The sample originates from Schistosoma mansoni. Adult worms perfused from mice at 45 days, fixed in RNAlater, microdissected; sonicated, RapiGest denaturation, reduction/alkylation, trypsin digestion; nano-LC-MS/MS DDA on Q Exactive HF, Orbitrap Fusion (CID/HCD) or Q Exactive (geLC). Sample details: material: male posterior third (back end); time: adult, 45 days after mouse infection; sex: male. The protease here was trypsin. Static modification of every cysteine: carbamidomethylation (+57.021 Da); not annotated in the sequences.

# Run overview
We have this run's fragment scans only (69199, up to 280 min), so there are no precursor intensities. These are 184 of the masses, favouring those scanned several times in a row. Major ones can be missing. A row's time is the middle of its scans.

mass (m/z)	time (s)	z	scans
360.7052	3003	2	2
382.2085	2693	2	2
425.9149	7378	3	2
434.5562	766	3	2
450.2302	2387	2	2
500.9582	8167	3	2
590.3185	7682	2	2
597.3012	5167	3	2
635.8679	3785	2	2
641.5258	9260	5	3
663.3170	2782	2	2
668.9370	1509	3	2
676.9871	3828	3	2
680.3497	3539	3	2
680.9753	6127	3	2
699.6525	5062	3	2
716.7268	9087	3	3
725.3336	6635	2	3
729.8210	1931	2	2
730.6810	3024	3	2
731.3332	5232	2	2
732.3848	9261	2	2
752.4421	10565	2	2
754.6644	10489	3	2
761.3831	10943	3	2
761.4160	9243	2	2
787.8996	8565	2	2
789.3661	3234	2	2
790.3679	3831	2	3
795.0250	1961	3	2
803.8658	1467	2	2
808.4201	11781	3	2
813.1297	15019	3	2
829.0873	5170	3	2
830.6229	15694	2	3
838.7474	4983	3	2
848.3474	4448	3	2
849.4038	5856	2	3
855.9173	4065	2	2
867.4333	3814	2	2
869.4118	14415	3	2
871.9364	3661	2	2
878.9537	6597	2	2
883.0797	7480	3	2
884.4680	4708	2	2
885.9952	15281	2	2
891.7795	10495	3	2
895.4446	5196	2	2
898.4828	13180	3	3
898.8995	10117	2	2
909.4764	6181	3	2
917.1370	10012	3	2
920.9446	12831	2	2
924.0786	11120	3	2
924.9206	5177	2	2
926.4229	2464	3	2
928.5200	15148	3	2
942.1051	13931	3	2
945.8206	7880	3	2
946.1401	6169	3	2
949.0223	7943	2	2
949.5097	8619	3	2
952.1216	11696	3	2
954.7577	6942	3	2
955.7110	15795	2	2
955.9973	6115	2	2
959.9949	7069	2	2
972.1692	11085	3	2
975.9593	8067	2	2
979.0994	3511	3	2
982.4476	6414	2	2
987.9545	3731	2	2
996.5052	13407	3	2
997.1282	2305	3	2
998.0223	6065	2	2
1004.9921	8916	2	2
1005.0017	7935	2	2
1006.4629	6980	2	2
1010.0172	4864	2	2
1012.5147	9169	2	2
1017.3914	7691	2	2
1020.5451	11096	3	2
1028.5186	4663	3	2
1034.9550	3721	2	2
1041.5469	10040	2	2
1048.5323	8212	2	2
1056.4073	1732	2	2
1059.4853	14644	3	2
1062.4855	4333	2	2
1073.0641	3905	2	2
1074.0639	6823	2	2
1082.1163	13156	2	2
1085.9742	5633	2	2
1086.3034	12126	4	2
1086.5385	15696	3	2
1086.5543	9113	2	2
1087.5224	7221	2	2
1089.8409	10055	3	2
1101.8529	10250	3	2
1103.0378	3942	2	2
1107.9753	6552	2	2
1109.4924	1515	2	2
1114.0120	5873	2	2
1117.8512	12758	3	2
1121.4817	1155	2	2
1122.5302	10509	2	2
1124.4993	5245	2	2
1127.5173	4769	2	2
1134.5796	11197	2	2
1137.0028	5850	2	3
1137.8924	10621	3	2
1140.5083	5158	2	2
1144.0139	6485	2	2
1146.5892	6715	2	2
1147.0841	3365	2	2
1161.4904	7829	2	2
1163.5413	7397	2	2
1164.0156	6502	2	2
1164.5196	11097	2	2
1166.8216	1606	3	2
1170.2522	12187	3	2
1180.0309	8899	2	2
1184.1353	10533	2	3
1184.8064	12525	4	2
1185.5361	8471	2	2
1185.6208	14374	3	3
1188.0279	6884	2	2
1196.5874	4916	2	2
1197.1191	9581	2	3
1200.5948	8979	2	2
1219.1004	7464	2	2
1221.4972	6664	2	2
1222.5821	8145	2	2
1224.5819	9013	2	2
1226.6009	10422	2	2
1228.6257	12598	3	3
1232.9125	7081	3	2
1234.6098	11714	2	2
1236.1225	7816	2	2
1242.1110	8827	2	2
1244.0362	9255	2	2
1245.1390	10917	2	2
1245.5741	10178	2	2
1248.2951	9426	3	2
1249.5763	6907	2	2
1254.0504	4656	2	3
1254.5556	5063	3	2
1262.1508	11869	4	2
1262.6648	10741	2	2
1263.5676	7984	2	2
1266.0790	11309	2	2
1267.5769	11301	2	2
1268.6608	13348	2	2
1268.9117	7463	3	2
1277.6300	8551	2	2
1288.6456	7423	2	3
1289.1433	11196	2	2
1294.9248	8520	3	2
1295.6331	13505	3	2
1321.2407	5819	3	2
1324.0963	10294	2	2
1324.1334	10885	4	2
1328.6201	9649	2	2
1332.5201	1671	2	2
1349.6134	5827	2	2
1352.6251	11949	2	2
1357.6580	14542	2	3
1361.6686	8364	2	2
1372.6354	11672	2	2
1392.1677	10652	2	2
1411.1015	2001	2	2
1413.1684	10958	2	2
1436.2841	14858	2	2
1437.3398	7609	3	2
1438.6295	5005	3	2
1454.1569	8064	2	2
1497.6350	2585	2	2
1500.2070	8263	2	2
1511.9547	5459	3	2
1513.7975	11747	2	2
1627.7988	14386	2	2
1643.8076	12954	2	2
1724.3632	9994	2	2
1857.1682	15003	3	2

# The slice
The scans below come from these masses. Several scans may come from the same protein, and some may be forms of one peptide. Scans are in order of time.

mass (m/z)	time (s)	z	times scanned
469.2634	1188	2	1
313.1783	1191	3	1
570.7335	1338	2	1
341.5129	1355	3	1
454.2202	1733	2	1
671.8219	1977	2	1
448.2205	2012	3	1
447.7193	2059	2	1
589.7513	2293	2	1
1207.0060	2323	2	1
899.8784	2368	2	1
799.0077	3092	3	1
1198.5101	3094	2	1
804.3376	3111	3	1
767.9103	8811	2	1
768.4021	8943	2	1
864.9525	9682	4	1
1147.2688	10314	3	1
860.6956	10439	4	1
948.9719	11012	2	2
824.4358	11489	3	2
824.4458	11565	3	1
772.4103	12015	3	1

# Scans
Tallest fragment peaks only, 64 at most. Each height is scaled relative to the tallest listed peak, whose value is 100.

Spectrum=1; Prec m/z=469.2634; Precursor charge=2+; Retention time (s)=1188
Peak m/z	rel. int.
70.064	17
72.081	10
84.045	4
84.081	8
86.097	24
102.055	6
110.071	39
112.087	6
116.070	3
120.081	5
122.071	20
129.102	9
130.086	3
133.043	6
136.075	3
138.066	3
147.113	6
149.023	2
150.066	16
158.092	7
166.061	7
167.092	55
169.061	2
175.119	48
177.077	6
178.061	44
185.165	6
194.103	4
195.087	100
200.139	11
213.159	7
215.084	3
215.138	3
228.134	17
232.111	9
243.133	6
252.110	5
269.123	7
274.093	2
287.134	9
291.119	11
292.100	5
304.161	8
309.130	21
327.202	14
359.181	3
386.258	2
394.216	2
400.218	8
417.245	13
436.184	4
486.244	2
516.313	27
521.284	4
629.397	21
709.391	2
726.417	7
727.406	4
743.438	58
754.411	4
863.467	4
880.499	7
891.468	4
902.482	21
Best match: GHNIVIER - 0.99
Peaks accounted for: 72.081 is immonium V, 84.045 is immonium E-H2O, 86.097 is immonium L/I, 102.055 is immonium E, 110.071 is immonium H, 112.087 is immonium R-NH3, 158.092 is y1-NH3, 167.092 is a2, 175.119 is y1, 177.077 is b2-H2O, 185.165 is int IV-CO, 195.087 is b2, 200.139 is int NI-CO, 213.159 is int IV, 215.138 is int IE-CO, 228.134 is int NI, 243.133 is int IE, 252.110 is int HN, 287.134 is y2-NH3, 291.119 is b3-H2O, 292.100 is b3-NH3, 304.161 is y2, 309.130 is b3, 327.202 is int NIV, 400.218 is y3-NH3, 417.245 is y3, 516.313 is y4, 521.284 is b5, 629.397 is y5, 726.417 is y6-NH3, 743.438 is y6, 863.467 is y7-NH3, 880.499 is y7

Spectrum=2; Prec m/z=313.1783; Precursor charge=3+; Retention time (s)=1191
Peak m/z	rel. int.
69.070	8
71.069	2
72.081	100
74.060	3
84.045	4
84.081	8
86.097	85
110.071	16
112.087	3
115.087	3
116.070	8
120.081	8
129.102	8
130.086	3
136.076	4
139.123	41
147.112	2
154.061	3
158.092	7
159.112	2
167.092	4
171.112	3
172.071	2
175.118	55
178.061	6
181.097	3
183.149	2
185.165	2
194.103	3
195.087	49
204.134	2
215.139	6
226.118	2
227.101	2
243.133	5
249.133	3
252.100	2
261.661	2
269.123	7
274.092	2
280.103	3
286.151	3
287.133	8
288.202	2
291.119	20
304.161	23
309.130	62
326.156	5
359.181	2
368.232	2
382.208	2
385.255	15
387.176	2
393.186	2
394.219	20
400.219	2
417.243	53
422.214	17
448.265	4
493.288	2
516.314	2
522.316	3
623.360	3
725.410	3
The same neutral mass as scan 1, at another charge and at about the same time. Shared peaks include that scan's b2, b3, y1, y2, y3 and y4.
Best match: GHNIVIER - 0.99
Peaks accounted for: 72.081 is immonium V, 84.045 is immonium E-H2O, 86.097 is immonium L/I, 110.071 is immonium H, 112.087 is immonium R-NH3, 158.092 is y1-NH3, 167.092 is a2, 175.118 is y1, 195.087 is b2, 215.139 is int IE-CO, 243.133 is int IE, 286.151 is y2-H2O, 287.133 is y2-NH3, 291.119 is b3-H2O, 304.161 is y2, 309.130 is b3, 382.208 is b7 2+, 394.219 is a4, 400.219 is y3-NH3, 417.243 is y3, 422.214 is b4, 516.314 is y4

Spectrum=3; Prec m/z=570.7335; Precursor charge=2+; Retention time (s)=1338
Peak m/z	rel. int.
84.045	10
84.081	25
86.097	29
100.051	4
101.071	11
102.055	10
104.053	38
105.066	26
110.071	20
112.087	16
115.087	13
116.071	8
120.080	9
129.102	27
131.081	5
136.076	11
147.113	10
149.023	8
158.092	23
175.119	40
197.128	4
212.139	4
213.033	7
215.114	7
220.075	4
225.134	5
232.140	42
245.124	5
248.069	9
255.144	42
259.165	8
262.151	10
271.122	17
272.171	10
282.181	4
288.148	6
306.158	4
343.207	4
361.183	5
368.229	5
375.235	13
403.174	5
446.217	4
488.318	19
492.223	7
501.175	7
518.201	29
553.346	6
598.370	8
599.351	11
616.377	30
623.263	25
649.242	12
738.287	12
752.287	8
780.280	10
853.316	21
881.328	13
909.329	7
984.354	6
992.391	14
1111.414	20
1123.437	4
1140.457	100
Best match: MRDDMMEGR - 0.99
Peaks accounted for: 84.045 is immonium E-H2O, 102.055 is immonium E, 104.053 is immonium M, 112.087 is immonium R-NH3, 158.092 is y1-NH3, 175.119 is y1, 215.114 is y2-NH3, 232.140 is y2, 271.122 is b2-NH3, 288.148 is b2, 361.183 is y3, 403.174 is b3, 492.223 is y4, 501.175 is b4-NH3, 518.201 is b4, 623.263 is y5, 649.242 is b5, 738.287 is y6, 752.287 is a6, 780.280 is b6, 853.316 is y7, 881.328 is a7, 909.329 is b7, 992.391 is y8-NH3, 1140.457 is parent

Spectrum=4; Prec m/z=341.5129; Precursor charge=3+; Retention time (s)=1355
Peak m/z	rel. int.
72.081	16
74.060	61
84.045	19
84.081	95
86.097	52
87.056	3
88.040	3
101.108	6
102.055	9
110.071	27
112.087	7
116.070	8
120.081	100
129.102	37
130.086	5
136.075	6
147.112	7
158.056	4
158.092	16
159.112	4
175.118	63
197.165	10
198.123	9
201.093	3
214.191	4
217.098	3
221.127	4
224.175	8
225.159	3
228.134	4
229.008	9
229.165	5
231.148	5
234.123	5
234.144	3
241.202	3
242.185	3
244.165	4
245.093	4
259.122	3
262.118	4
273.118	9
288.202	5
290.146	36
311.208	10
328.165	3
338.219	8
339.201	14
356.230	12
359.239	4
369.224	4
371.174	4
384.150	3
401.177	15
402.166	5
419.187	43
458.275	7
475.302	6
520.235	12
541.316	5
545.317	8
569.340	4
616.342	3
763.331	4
Best match: KINFTEDR - 0.99
Peaks accounted for: 74.060 is immonium T, 84.045 is immonium E-H2O, 84.081 is immonium K-NH3, 86.097 is immonium L/I, 87.056 is immonium N, 88.040 is immonium D, 101.108 is a1, 102.055 is immonium E, 112.087 is immonium R-NH3, 120.081 is immonium F, 158.092 is y1-NH3, 175.118 is y1, 201.093 is y3-H2O 2+, 214.191 is a2, 224.175 is b2-H2O, 225.159 is b2-NH3, 228.134 is int IN, 234.123 is int NF-CO, 242.185 is b2, 262.118 is int NF, 273.118 is y2-NH3, 290.146 is y2, 338.219 is b3-H2O, 339.201 is b3-NH3, 356.230 is b3, 401.177 is y3-H2O, 419.187 is y3, 520.235 is y4, 763.331 is y6-H2O

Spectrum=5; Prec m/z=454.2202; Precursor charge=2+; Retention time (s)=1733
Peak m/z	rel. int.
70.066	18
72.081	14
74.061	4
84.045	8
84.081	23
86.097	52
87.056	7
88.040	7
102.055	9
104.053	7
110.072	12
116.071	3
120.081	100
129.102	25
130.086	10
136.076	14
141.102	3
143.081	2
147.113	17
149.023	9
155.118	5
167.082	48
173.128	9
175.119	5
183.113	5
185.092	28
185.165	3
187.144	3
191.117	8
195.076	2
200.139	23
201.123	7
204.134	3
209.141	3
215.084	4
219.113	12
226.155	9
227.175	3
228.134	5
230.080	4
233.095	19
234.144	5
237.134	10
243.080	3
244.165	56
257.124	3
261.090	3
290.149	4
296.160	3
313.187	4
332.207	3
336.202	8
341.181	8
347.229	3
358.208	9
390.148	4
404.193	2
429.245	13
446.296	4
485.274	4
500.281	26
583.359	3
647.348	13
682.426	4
Best match: EMFAANPK - 0.99
Peaks accounted for: 70.066 is immonium P, 84.045 is immonium E-H2O, 84.081 is immonium K-NH3, 87.056 is immonium N, 102.055 is a1, 104.053 is immonium M, 120.081 is immonium F, 129.102 is y1-H2O, 130.086 is y1-NH3, 143.081 is int AA, 147.113 is y1, 191.117 is int FA-CO, 219.113 is int FA, 226.155 is y2-H2O, 233.095 is a2, 243.080 is b2-H2O, 244.165 is y2, 257.124 is int AAN, 261.090 is b2, 290.149 is int FAA, 341.181 is y3-NH3, 358.208 is y3, 390.148 is b3-H2O, 404.193 is int FAAN, 429.245 is y4, 500.281 is y5, 647.348 is y6

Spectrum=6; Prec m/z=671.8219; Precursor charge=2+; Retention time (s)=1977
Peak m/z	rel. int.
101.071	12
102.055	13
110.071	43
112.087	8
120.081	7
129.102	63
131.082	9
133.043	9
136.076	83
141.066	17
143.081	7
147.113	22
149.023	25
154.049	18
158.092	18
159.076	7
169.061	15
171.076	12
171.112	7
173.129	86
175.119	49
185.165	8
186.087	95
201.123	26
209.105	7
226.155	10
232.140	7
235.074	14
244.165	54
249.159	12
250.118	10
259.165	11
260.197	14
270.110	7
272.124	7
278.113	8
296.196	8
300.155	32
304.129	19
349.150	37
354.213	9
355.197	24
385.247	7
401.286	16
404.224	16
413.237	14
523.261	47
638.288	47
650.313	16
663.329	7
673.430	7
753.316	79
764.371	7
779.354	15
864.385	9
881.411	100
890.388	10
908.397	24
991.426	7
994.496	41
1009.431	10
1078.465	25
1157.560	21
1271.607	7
Best match: ANYLKDDQYGR - 0.99
Peaks accounted for: 101.071 is immonium Q, 112.087 is immonium R-NH3, 136.076 is immonium Y, 158.092 is a2, 169.061 is b2-NH3, 175.119 is y1, 186.087 is b2, 232.140 is y2, 250.118 is int NY-CO, 278.113 is int NY, 349.150 is b3, 523.261 is y4, 638.288 is y5, 753.316 is y6, 864.385 is y7-NH3, 881.411 is y7, 994.496 is y8, 1157.560 is y9, 1271.607 is y10

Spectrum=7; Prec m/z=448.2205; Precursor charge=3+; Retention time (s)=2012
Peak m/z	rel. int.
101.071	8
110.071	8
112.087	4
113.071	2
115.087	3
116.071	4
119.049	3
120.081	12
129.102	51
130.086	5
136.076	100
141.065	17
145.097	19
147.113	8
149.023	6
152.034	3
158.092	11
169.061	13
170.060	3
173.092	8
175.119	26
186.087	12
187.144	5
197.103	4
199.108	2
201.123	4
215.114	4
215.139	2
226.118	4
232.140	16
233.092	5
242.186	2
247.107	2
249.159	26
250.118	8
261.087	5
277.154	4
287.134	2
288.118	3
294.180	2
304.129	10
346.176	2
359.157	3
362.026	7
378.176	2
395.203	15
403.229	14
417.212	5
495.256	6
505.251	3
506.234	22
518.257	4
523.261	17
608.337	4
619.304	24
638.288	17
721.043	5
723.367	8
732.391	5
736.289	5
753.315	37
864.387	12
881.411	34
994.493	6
The same neutral mass as scan 6, in a different charge state. The peaks in common include that scan's b2, y1, y2, y4, y5, y6, y7 and y8.
Best match: ANYLKDDQYGR - 0.90
Peaks accounted for: 101.071 is immonium Q, 112.087 is immonium R-NH3, 136.076 is immonium Y, 158.092 is a2, 169.061 is b2-NH3, 175.119 is y1, 186.087 is b2, 215.114 is y2-NH3, 232.140 is y2, 242.186 is int LK, 249.159 is int YL-CO, 277.154 is int YL, 359.157 is int KDD, 378.176 is y3-NH3, 395.203 is y3, 505.251 is y4-H2O, 506.234 is y4-NH3, 523.261 is y4, 638.288 is y5, 736.289 is y6-NH3, 753.315 is y6, 864.387 is y7-NH3, 881.411 is y7, 994.493 is y8

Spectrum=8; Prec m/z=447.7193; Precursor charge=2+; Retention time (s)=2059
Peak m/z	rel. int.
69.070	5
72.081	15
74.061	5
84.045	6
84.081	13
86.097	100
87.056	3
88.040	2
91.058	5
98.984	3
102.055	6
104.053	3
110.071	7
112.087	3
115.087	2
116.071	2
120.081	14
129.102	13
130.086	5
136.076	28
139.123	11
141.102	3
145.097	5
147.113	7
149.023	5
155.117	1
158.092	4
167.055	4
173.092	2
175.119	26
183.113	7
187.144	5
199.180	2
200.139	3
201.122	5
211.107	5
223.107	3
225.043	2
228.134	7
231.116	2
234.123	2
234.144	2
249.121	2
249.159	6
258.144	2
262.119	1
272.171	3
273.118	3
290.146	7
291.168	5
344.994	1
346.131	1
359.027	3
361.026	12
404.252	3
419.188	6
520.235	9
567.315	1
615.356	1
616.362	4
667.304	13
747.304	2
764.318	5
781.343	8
Relative to scan 4, this peptide measures about 128.09 Da lighter. Shared peaks include scan 4's y1, y2, y3 and y4. Shifted by that mass: scan 4's b3 to 228.134 (b2 here).
Best match: INFTEDR - 0.99
Peaks accounted for: 74.061 is immonium T, 84.045 is immonium E-H2O, 86.097 is immonium L/I, 87.056 is immonium N, 88.040 is immonium D, 102.055 is immonium E, 112.087 is immonium R-NH3, 120.081 is immonium F, 158.092 is y1-NH3, 175.119 is y1, 200.139 is a2, 211.107 is b2-NH3, 228.134 is b2, 234.123 is int NF-CO, 249.121 is int FT, 262.119 is int NF, 273.118 is y2-NH3, 290.146 is y2, 419.188 is y3, 520.235 is y4, 667.304 is y5, 764.318 is y6-NH3, 781.343 is y6

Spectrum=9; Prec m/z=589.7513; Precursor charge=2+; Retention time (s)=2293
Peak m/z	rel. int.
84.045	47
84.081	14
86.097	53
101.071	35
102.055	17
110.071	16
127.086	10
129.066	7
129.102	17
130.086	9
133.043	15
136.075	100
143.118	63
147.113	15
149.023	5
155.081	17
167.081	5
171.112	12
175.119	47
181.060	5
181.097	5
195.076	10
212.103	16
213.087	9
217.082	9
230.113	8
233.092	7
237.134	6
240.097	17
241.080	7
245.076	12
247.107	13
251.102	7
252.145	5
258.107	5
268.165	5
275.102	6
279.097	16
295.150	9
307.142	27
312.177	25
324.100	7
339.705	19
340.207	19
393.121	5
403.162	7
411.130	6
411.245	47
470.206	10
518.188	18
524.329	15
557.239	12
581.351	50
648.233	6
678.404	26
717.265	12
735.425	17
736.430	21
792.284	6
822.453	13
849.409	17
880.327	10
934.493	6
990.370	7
Best match: GIQYCSYCK - 0.99
Peaks accounted for: 84.045 is immonium Q-NH3, 84.081 is immonium K-NH3, 86.097 is immonium L/I, 101.071 is immonium Q, 129.102 is y1-H2O, 130.086 is y1-NH3, 133.043 is immonium C(cam), 136.075 is immonium Y, 143.118 is a2, 147.113 is y1, 171.112 is b2, 307.142 is y2, 393.121 is int YCS-H2O, 411.130 is int YCS, 470.206 is y3, 557.239 is y4, 717.265 is y5, 880.327 is y6, 990.370 is y7-H2O

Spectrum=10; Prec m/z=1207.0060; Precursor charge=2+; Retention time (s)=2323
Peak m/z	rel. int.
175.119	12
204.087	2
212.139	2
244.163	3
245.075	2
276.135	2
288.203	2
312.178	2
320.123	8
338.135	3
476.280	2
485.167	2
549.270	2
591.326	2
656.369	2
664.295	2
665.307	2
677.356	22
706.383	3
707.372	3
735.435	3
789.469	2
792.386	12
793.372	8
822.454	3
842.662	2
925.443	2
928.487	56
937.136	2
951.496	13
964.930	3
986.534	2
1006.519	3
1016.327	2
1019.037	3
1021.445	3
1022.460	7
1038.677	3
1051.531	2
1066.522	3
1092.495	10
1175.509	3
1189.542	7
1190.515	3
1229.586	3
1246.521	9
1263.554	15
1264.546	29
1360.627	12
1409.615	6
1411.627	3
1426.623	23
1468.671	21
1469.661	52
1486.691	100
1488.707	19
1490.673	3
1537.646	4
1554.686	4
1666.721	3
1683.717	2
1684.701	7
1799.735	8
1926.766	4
Best match: SSYM[Oxidation]KDEQYGNANDDNSSTLR isolated at M+2 - 0.70 or SSYM[Oxidation]KDEQ[Deamidated]YGNANDDNSSTLR isolated at M+1 - 0.30
The 1 Da shift has two readings: isotope or deamidation.
Peaks accounted for under the best match: 175.119 is y1, 288.203 is y2, 320.123 is b3-H2O, 338.135 is b3, 476.280 is y4, 485.167 is b4, 549.270 is b5-CH4SO, 664.295 is b6-CH4SO, 677.356 is y6, 792.386 is y7, 1021.445 is y9, 1092.495 is y10, 1246.521 is y12-NH3, 1263.554 is y12, 1409.615 is y13-NH3, 1426.623 is y13, 1537.646 is y14-NH3, 1554.686 is y14, 1666.721 is y15-NH3, 1683.717 is y15

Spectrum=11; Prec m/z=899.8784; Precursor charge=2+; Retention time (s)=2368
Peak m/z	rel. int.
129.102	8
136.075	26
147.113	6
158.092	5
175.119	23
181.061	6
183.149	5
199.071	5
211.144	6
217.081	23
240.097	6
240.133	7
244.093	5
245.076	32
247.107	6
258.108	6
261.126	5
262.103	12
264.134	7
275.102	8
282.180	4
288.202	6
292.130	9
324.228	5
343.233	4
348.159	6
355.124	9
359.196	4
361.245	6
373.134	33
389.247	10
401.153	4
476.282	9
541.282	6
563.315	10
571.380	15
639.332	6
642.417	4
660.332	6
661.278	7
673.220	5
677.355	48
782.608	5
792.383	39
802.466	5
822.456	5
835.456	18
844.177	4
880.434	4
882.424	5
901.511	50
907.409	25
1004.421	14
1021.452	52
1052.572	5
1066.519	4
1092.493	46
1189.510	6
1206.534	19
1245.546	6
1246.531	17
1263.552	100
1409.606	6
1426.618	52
Best match: DEQYGNANDDNSSTLR - 0.99
Peaks accounted for: 136.075 is immonium Y, 158.092 is y1-NH3, 175.119 is y1, 217.081 is a2, 240.097 is int EQ-H2O, 245.076 is b2, 258.108 is int EQ, 264.134 is int QY-CO, 288.202 is y2, 292.130 is int QY, 355.124 is b3-H2O, 373.134 is b3, 389.247 is y3, 476.282 is y4, 563.315 is y5, 660.332 is y6-NH3, 677.355 is y6, 792.383 is y7, 907.409 is y8, 1004.421 is y9-NH3, 1021.452 is y9, 1092.493 is y10, 1189.510 is y11-NH3, 1206.534 is y11, 1245.546 is y12-H2O, 1246.531 is y12-NH3, 1263.552 is y12, 1426.618 is y13

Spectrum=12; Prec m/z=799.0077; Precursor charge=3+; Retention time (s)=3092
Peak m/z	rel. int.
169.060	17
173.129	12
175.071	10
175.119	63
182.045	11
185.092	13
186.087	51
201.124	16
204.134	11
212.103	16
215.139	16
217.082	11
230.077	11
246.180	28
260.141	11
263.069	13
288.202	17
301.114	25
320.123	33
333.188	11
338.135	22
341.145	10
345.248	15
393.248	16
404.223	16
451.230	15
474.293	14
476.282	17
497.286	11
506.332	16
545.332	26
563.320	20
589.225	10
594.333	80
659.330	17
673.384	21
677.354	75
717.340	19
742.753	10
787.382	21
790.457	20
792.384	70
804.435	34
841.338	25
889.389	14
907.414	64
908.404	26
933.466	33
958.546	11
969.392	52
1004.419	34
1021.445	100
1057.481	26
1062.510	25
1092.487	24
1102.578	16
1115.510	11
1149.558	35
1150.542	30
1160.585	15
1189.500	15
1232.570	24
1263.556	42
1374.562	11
Compared with scan 11, the neutral mass is about 596.26 Da heavier. The peaks in common include scan 11's y4, y5, y6, y7, y8, y9, y10 and y12. Shifted by that mass: that scan's b2 to 841.338 (b7 here), b3 to 969.392 (b8 here).
Best match: SSYMKDEQYGNANDDNSSTLR - 0.99
Peaks accounted for: 175.071 is b2, 175.119 is y1, 186.087 is int NA, 215.139 is int TL, 230.077 is int ND, 260.141 is int MK, 288.202 is y2, 301.114 is int AND, 320.123 is b3-H2O, 338.135 is b3, 476.282 is y4, 563.320 is y5, 677.354 is y6, 792.384 is y7, 841.338 is b7, 889.389 is y8-H2O, 907.414 is y8, 969.392 is b8, 1004.419 is y9-NH3, 1021.445 is y9, 1092.487 is y10, 1263.556 is y12, 1374.562 is b12

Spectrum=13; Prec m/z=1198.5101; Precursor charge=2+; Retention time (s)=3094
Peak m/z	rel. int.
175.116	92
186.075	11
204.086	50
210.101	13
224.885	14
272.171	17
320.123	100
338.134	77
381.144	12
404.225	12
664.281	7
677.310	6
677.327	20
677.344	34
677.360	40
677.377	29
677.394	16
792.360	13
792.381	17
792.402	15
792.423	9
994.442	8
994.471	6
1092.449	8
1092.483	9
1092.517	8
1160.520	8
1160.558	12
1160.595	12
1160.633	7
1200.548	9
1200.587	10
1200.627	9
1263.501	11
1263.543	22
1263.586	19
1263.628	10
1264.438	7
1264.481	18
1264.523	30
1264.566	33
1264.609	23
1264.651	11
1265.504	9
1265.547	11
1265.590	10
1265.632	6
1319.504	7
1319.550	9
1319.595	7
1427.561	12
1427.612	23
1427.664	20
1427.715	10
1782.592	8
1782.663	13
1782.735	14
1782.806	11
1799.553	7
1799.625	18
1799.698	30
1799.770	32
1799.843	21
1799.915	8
Relative to scan 12, the neutral mass is about 1.00 Da heavier. Recurring here: that scan's b3, y1, y6, y7 and y10.
Best match: SSYMKDEQYGN[Deamidated]ANDDNSSTLR - 0.60 or SSYMKDEQYGNANDDNSSTLR isolated at M+1 - 0.20 or something else - 0.20
The 1 Da shift has two readings: isotope or deamidation.
Peaks accounted for under the best match: 175.116 is y1, 320.123 is b3-H2O, 338.134 is b3, 677.360 is y6, 792.381 is y7, 1092.483 is y10, 1264.523 is y12, 1427.612 is y13, 1782.735 is y16-NH3, 1799.698 is y16

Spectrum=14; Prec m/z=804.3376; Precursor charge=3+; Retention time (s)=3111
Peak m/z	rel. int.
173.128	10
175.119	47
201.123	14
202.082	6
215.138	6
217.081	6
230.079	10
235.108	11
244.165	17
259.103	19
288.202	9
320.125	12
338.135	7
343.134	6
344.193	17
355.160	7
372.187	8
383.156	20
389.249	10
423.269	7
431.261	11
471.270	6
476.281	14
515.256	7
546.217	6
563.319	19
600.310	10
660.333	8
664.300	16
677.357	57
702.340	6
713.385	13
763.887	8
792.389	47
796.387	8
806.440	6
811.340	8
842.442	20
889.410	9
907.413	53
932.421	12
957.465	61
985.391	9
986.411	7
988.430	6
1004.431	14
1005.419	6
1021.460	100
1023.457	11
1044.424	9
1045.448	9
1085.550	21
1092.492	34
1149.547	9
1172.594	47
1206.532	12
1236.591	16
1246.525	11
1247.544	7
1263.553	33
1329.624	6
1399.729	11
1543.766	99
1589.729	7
Relative to scan 12, the neutral mass is about 15.99 Da heavier. The peaks in common include that scan's y4, y5, y6, y7, y8, y9, y10 and y12. Shifted by that mass: that scan's b8 to 985.391.
Best match: SSYM[Oxidation]KDEQYGNANDDNSSTLR - 0.99
Peaks accounted for: 175.119 is y1, 202.082 is int NS, 215.138 is int TL, 230.079 is int ND, 288.202 is y2, 320.125 is b3-H2O, 338.135 is b3, 389.249 is y3, 476.281 is y4, 563.319 is y5, 660.333 is y6-NH3, 677.357 is y6, 792.389 is y7, 907.413 is y8, 985.391 is b8, 1004.431 is y9-NH3, 1021.460 is y9, 1092.492 is y10, 1206.532 is y11, 1246.525 is y12-NH3, 1263.553 is y12

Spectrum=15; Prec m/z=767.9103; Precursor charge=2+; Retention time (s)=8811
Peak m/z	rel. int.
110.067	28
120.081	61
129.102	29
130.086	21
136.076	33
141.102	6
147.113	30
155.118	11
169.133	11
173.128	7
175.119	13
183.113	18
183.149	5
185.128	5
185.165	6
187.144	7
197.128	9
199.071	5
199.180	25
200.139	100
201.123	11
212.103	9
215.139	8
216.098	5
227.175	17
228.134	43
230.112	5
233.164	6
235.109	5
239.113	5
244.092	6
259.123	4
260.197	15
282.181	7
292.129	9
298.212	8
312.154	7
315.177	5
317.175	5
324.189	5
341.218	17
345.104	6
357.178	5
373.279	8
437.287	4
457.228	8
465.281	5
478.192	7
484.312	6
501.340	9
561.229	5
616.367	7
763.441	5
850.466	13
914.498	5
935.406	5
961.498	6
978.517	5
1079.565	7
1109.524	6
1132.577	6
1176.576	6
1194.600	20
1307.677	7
Best match: NLIDTQSFDQLIK - 0.99
Peaks accounted for: 120.081 is immonium F, 129.102 is y1-H2O, 130.086 is y1-NH3, 147.113 is y1, 199.180 is int LI-CO, 200.139 is a2, 212.103 is int TQ-H2O, 216.098 is int QS, 227.175 is int LI, 228.134 is b2, 230.112 is int TQ, 235.109 is int SF, 244.092 is int DQ, 260.197 is y2, 324.189 is b3-NH3, 341.218 is b3, 357.178 is int DQL, 373.279 is y3, 478.192 is int QSFD, 484.312 is y4-NH3, 501.340 is y4, 616.367 is y5, 763.441 is y6, 850.466 is y7, 961.498 is y8-NH3, 978.517 is y8, 1079.565 is y9, 1194.600 is y10, 1307.677 is y11

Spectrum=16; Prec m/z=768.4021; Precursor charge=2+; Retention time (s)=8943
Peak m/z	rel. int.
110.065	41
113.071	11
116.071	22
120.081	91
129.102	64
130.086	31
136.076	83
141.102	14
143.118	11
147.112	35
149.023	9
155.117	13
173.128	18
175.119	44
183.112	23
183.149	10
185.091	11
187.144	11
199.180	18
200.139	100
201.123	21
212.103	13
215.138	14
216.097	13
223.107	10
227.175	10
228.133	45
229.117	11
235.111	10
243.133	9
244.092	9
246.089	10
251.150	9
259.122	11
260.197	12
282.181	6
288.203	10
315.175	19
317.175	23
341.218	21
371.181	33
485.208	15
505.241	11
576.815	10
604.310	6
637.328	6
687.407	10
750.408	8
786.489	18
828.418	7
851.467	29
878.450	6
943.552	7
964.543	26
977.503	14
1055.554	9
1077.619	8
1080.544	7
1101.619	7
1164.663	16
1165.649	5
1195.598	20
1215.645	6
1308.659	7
Against scan 15, the neutral mass is about 0.98 Da heavier. The peaks in common include that scan's b2, b3, y1 and y2. Moved by the same mass: scan 15's y9 to 1080.544, y11 to 1308.659.
Best match: NLIDTQ[Deamidated]SFDQLIK - 0.50 or NLIDTQSFDQ[Deamidated]LIK - 0.35 or something else - 0.15
Too few site-determining ions to place the modification firmly.
Peaks accounted for under the best match: 120.081 is immonium F, 129.102 is y1-H2O, 130.086 is y1-NH3, 147.112 is y1, 200.139 is a2, 228.133 is b2, 260.197 is y2, 341.218 is b3, 1080.544 is y9, 1308.659 is y11

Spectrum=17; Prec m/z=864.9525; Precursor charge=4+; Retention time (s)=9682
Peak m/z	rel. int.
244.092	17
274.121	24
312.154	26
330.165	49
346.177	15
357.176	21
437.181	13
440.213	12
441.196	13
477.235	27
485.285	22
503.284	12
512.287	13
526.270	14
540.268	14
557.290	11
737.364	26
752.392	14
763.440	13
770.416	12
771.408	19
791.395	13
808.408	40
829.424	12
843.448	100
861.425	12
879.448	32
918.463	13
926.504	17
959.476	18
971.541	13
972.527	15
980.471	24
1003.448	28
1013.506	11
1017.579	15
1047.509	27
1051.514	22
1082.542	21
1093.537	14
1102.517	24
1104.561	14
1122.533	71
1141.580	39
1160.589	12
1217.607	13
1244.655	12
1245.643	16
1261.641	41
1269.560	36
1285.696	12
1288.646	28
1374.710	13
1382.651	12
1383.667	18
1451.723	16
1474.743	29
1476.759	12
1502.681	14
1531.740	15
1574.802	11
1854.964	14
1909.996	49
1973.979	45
Best match: QITDVVNIGIGGSDLGPVM[Oxidation]VTECLKPYASHIR isolated at M+1 - 0.75 or QITDVVNIGIGGSDLGP[Oxidation]VMVTECLKPYASHIR isolated at M+1 - 0.10
Too few site-determining ions to place the modification firmly.
Peaks accounted for under the best match: 312.154 is int ITD-H2O, 330.165 is int ITD, 346.177 is int VM[Oxidation]V, 440.213 is b4-H2O, 441.196 is b4-NH3, 512.287 is y4, 540.268 is b5-NH3, 557.290 is b5, 752.392 is b7-H2O, 770.416 is b7, 843.448 is y7, 971.541 is y8, 1244.655 is y10, 1474.743 is y12, 1909.996 is y17-CH4SO, 1973.979 is y17

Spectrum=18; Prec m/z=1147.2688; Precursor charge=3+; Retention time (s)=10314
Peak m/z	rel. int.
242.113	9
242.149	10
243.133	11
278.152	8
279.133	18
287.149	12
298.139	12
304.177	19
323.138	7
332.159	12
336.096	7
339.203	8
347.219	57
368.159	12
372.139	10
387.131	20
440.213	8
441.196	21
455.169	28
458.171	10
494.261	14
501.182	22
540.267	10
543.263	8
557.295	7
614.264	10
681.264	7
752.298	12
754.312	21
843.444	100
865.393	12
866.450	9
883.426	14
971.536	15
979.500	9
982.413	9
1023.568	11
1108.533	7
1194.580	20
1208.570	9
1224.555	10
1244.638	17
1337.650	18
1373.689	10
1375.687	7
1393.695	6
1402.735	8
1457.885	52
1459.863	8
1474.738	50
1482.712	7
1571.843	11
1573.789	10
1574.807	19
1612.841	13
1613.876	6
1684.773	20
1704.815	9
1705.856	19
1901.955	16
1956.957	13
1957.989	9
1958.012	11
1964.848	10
Best match: QITDVVNIGIGGSDLGPVMVTECLKPYASHIR - 0.90
Peaks accounted for: 242.149 is b2, 332.159 is int MVT, 440.213 is b4-H2O, 441.196 is b4-NH3, 540.267 is b5-NH3, 557.295 is b5, 843.444 is y7, 866.450 is b8-NH3, 971.536 is y8, 979.500 is y17 2+, 1244.638 is y10, 1373.689 is y11, 1474.738 is y12, 1573.789 is y13, 1957.989 is y17

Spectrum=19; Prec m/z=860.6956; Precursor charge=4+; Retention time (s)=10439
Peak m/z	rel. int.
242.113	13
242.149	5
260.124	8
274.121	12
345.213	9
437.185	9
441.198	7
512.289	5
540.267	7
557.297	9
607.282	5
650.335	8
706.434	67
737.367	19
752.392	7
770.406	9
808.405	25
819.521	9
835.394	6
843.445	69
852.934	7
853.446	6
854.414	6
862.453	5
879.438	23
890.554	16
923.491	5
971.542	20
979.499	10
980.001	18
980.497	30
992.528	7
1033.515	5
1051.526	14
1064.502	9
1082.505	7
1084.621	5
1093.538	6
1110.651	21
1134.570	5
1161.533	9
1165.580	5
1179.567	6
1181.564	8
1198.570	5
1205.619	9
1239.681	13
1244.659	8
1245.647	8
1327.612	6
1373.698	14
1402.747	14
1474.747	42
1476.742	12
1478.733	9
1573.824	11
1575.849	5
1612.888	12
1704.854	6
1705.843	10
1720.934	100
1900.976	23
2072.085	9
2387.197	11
The same neutral mass as scan 18, in a different charge state, but 2 min later. Shared peaks include scan 18's b2, b5, y7, y8, y10, y11, y12 and y17 2+.
Best match: QITDVVNIGIGGSDLGPVMVTECLKPYASHIR - 0.99
Peaks accounted for: 242.149 is b2, 441.198 is b4-NH3, 512.289 is y4, 540.267 is b5-NH3, 557.297 is b5, 752.392 is b7-H2O, 770.406 is b7, 843.445 is y7, 852.934 is y14 2+, 923.491 is b9-NH3, 971.542 is y8, 979.499 is y17 2+, 980.001 is y17 2+ M+1, 980.497 is y17 2+ M+2, 1051.526 is b30 3+, 1084.621 is y9, 1093.538 is y19 2+, 1165.580 is y21 2+, 1244.659 is y10, 1373.698 is y11, 1474.747 is y12, 1573.824 is y13, 1704.854 is y14, 1705.843 is y14 M+1, 1900.976 is y16, 2387.197 is y22

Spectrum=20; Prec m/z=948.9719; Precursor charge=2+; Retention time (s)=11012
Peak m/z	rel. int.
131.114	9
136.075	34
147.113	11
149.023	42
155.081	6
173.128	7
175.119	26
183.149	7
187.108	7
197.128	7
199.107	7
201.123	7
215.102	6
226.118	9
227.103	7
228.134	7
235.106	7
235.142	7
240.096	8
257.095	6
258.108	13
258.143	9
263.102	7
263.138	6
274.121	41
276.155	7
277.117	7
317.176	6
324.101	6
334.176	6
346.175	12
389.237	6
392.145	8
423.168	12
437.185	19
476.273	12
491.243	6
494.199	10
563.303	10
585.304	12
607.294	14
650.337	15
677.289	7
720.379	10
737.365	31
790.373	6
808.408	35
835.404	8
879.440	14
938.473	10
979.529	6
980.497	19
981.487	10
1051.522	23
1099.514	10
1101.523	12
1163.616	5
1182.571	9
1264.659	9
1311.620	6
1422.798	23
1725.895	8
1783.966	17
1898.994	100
Best match: no confident match

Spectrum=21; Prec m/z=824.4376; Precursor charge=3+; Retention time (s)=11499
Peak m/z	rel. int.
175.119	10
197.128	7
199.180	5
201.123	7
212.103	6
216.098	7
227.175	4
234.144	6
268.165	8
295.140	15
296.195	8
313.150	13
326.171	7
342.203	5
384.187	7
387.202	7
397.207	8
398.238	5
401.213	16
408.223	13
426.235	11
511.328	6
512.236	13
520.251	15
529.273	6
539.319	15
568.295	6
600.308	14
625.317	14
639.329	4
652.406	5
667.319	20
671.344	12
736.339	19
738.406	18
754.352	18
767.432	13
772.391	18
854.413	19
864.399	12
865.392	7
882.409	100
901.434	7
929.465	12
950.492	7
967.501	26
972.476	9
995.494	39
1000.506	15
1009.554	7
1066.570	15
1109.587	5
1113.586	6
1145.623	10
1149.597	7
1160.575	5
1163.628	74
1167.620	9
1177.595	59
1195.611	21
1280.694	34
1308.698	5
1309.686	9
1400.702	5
Best match: RFSEFSQILSLPGGTILLDYSK - 0.90
Peaks accounted for: 199.180 is int IL-CO, 201.123 is int LS, 212.103 is int PGG, 216.098 is int SQ, 227.175 is int IL, 234.144 is y2, 268.165 is int LPG, 313.150 is int PGGT, 342.203 is int LLD, 397.207 is y3, 426.235 is int PGGTI, 512.236 is y4, 520.251 is b4, 539.319 is int PGGTIL, 625.317 is y5, 639.329 is a5, 667.319 is b5, 736.339 is b6-H2O, 738.406 is y6, 754.352 is b6, 854.413 is a7, 864.399 is b7-H2O, 865.392 is b7-NH3, 882.409 is b7, 967.501 is a8, 995.494 is b8, 1009.554 is y9, 1066.570 is y10, 1145.623 is y11-H2O, 1149.597 is y21-NH3 2+, 1163.628 is y11, 1167.620 is a10, 1177.595 is b10-H2O, 1195.611 is b10, 1280.694 is a11, 1308.698 is b11

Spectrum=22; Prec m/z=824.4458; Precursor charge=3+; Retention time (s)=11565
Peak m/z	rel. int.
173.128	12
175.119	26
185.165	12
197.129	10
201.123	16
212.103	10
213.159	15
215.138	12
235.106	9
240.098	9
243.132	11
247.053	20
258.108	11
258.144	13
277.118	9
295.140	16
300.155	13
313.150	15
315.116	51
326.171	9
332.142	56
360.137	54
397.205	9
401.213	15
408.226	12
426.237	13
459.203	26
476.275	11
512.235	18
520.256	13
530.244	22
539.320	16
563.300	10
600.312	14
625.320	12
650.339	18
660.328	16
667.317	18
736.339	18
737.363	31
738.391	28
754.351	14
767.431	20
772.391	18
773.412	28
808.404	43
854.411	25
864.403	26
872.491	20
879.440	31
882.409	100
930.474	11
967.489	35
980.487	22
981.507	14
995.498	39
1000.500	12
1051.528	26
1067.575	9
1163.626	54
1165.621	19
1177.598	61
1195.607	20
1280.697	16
The same precursor as scan 21. The peaks in common include that scan's b7, b8, b10, y3, y4, y5, y6 and y11.
Best match: RFSEFSQILSLPGGTILLDYSK - 0.99
Peaks accounted for: 212.103 is int PGG, 313.150 is int PGGT, 397.205 is y3, 426.237 is int PGGTI, 512.235 is y4, 520.256 is b4, 539.320 is int PGGTIL, 625.320 is y5, 667.317 is b5, 736.339 is b6-H2O, 738.391 is y6, 754.351 is b6, 854.411 is a7, 864.403 is b7-H2O, 882.409 is b7, 995.498 is b8, 1163.626 is y11, 1177.598 is b10-H2O, 1195.607 is b10

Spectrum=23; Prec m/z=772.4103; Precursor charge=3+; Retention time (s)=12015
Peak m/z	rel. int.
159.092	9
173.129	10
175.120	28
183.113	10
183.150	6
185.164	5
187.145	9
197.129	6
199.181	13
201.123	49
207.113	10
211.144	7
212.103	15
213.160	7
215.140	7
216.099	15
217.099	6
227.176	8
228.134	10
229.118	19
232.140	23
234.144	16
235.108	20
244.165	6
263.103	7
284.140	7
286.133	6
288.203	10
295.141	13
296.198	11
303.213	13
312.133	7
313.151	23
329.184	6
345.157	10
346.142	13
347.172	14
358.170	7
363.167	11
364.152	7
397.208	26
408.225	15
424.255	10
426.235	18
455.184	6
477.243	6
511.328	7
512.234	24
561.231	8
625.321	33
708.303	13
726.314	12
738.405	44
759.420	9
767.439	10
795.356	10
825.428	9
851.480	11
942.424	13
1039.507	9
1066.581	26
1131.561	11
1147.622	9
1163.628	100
Compared with scan 21, the neutral mass is about 156.08 Da lighter. The peaks in common include that scan's y2, y3, y4, y5, y6, y10 and y11. Moved by the same mass: that scan's b7 to 726.314 (b6 here), b10 to 1039.507 (b9 here).
Best match: FSEFSQILSLPGGTILLDYSK - 0.99
Peaks accounted for: 173.129 is int LS-CO, 183.113 is int LS-H2O, 183.150 is int LP-CO, 187.145 is int TI-CO, 197.129 is int TI-H2O, 199.181 is int IL-CO, 201.123 is int LS, 207.113 is a2, 211.144 is int LP, 212.103 is int PGG, 215.140 is int TI, 216.099 is int SQ, 217.099 is b2-H2O, 227.176 is int IL, 229.118 is int LD, 234.144 is y2, 235.108 is b2, 313.151 is int PGGT, 329.184 is int SQI, 345.157 is int FSQ-H2O, 346.142 is b3-H2O, 363.167 is int FSQ, 364.152 is b3, 397.208 is y3, 426.235 is int PGGTI, 512.234 is y4, 625.321 is y5, 708.303 is b6-H2O, 726.314 is b6, 738.405 is y6, 851.480 is y7, 1039.507 is b9, 1066.581 is y10, 1163.628 is y11

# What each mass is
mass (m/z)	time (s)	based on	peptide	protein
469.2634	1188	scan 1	GHNIVIER	Sm-VAL 6
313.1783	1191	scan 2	GHNIVIER	Sm-VAL 6
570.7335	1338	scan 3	MRDDMMEGR	Glucose-6-phosphate isomerase (G4VPH5)
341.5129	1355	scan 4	KINFTEDR	Glucose-6-phosphate isomerase (G4VPH5)
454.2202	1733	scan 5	EMFAANPK	Glucose-6-phosphate isomerase (G4VPH5)
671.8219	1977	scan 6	ANYLKDDQYGR	Sm-VAL 6
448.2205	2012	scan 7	ANYLKDDQYGR	Sm-VAL 6
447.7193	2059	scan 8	INFTEDR	Glucose-6-phosphate isomerase (G4VPH5)
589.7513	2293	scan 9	GIQYCSYCK	Sm-VAL 6
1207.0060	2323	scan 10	SSYM[Oxidation]KDEQYGNANDDNSSTLR isolated at M+2 (uncertain)	Sm-VAL 6
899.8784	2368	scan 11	DEQYGNANDDNSSTLR	Sm-VAL 6
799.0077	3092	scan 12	SSYMKDEQYGNANDDNSSTLR	Sm-VAL 6
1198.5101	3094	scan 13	SSYMKDEQYGN[Deamidated]ANDDNSSTLR (uncertain)	Sm-VAL 6, if the peptide is right
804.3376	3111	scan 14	SSYM[Oxidation]KDEQYGNANDDNSSTLR	Sm-VAL 6
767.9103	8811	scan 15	NLIDTQSFDQLIK	Glucose-6-phosphate isomerase (G4VPH5)
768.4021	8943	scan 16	NLIDTQ[Deamidated]SFDQLIK (site uncertain)	Glucose-6-phosphate isomerase (G4VPH5)
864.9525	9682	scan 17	QITDVVNIGIGGSDLGPVM[Oxidation]VTECLKPYASHIR isolated at M+1 (site uncertain)	Glucose-6-phosphate isomerase (G4VPH5)
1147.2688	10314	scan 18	QITDVVNIGIGGSDLGPVMVTECLKPYASHIR	Glucose-6-phosphate isomerase (G4VPH5)
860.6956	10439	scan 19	QITDVVNIGIGGSDLGPVMVTECLKPYASHIR	Glucose-6-phosphate isomerase (G4VPH5)
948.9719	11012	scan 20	unlabelled	-
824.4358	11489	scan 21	RFSEFSQILSLPGGTILLDYSK	Glucose-6-phosphate isomerase (G4VPH5)
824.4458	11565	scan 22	RFSEFSQILSLPGGTILLDYSK	Glucose-6-phosphate isomerase (G4VPH5)
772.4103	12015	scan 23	FSEFSQILSLPGGTILLDYSK	Glucose-6-phosphate isomerase (G4VPH5)

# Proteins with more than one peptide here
- Scans 1, 2, 6, 7, 9, 10, 11, 12 and 14: 5 peptides of Venom allergen-like protein 6 (Sm-VAL 6, Q1XAN2). These scans cover residues 361-371, 383-403, 411-419 and 422-429 of its 434 residues. Scan 13 may belong here too.
- Scans 3, 4, 5, 8, 15, 16, 17, 18, 19, 21, 22 and 23: 8 peptides of Glucose-6-phosphate isomerase (G4VPH5). These scans cover residues 20-62, 72-88 and 140-171 of its 545 residues.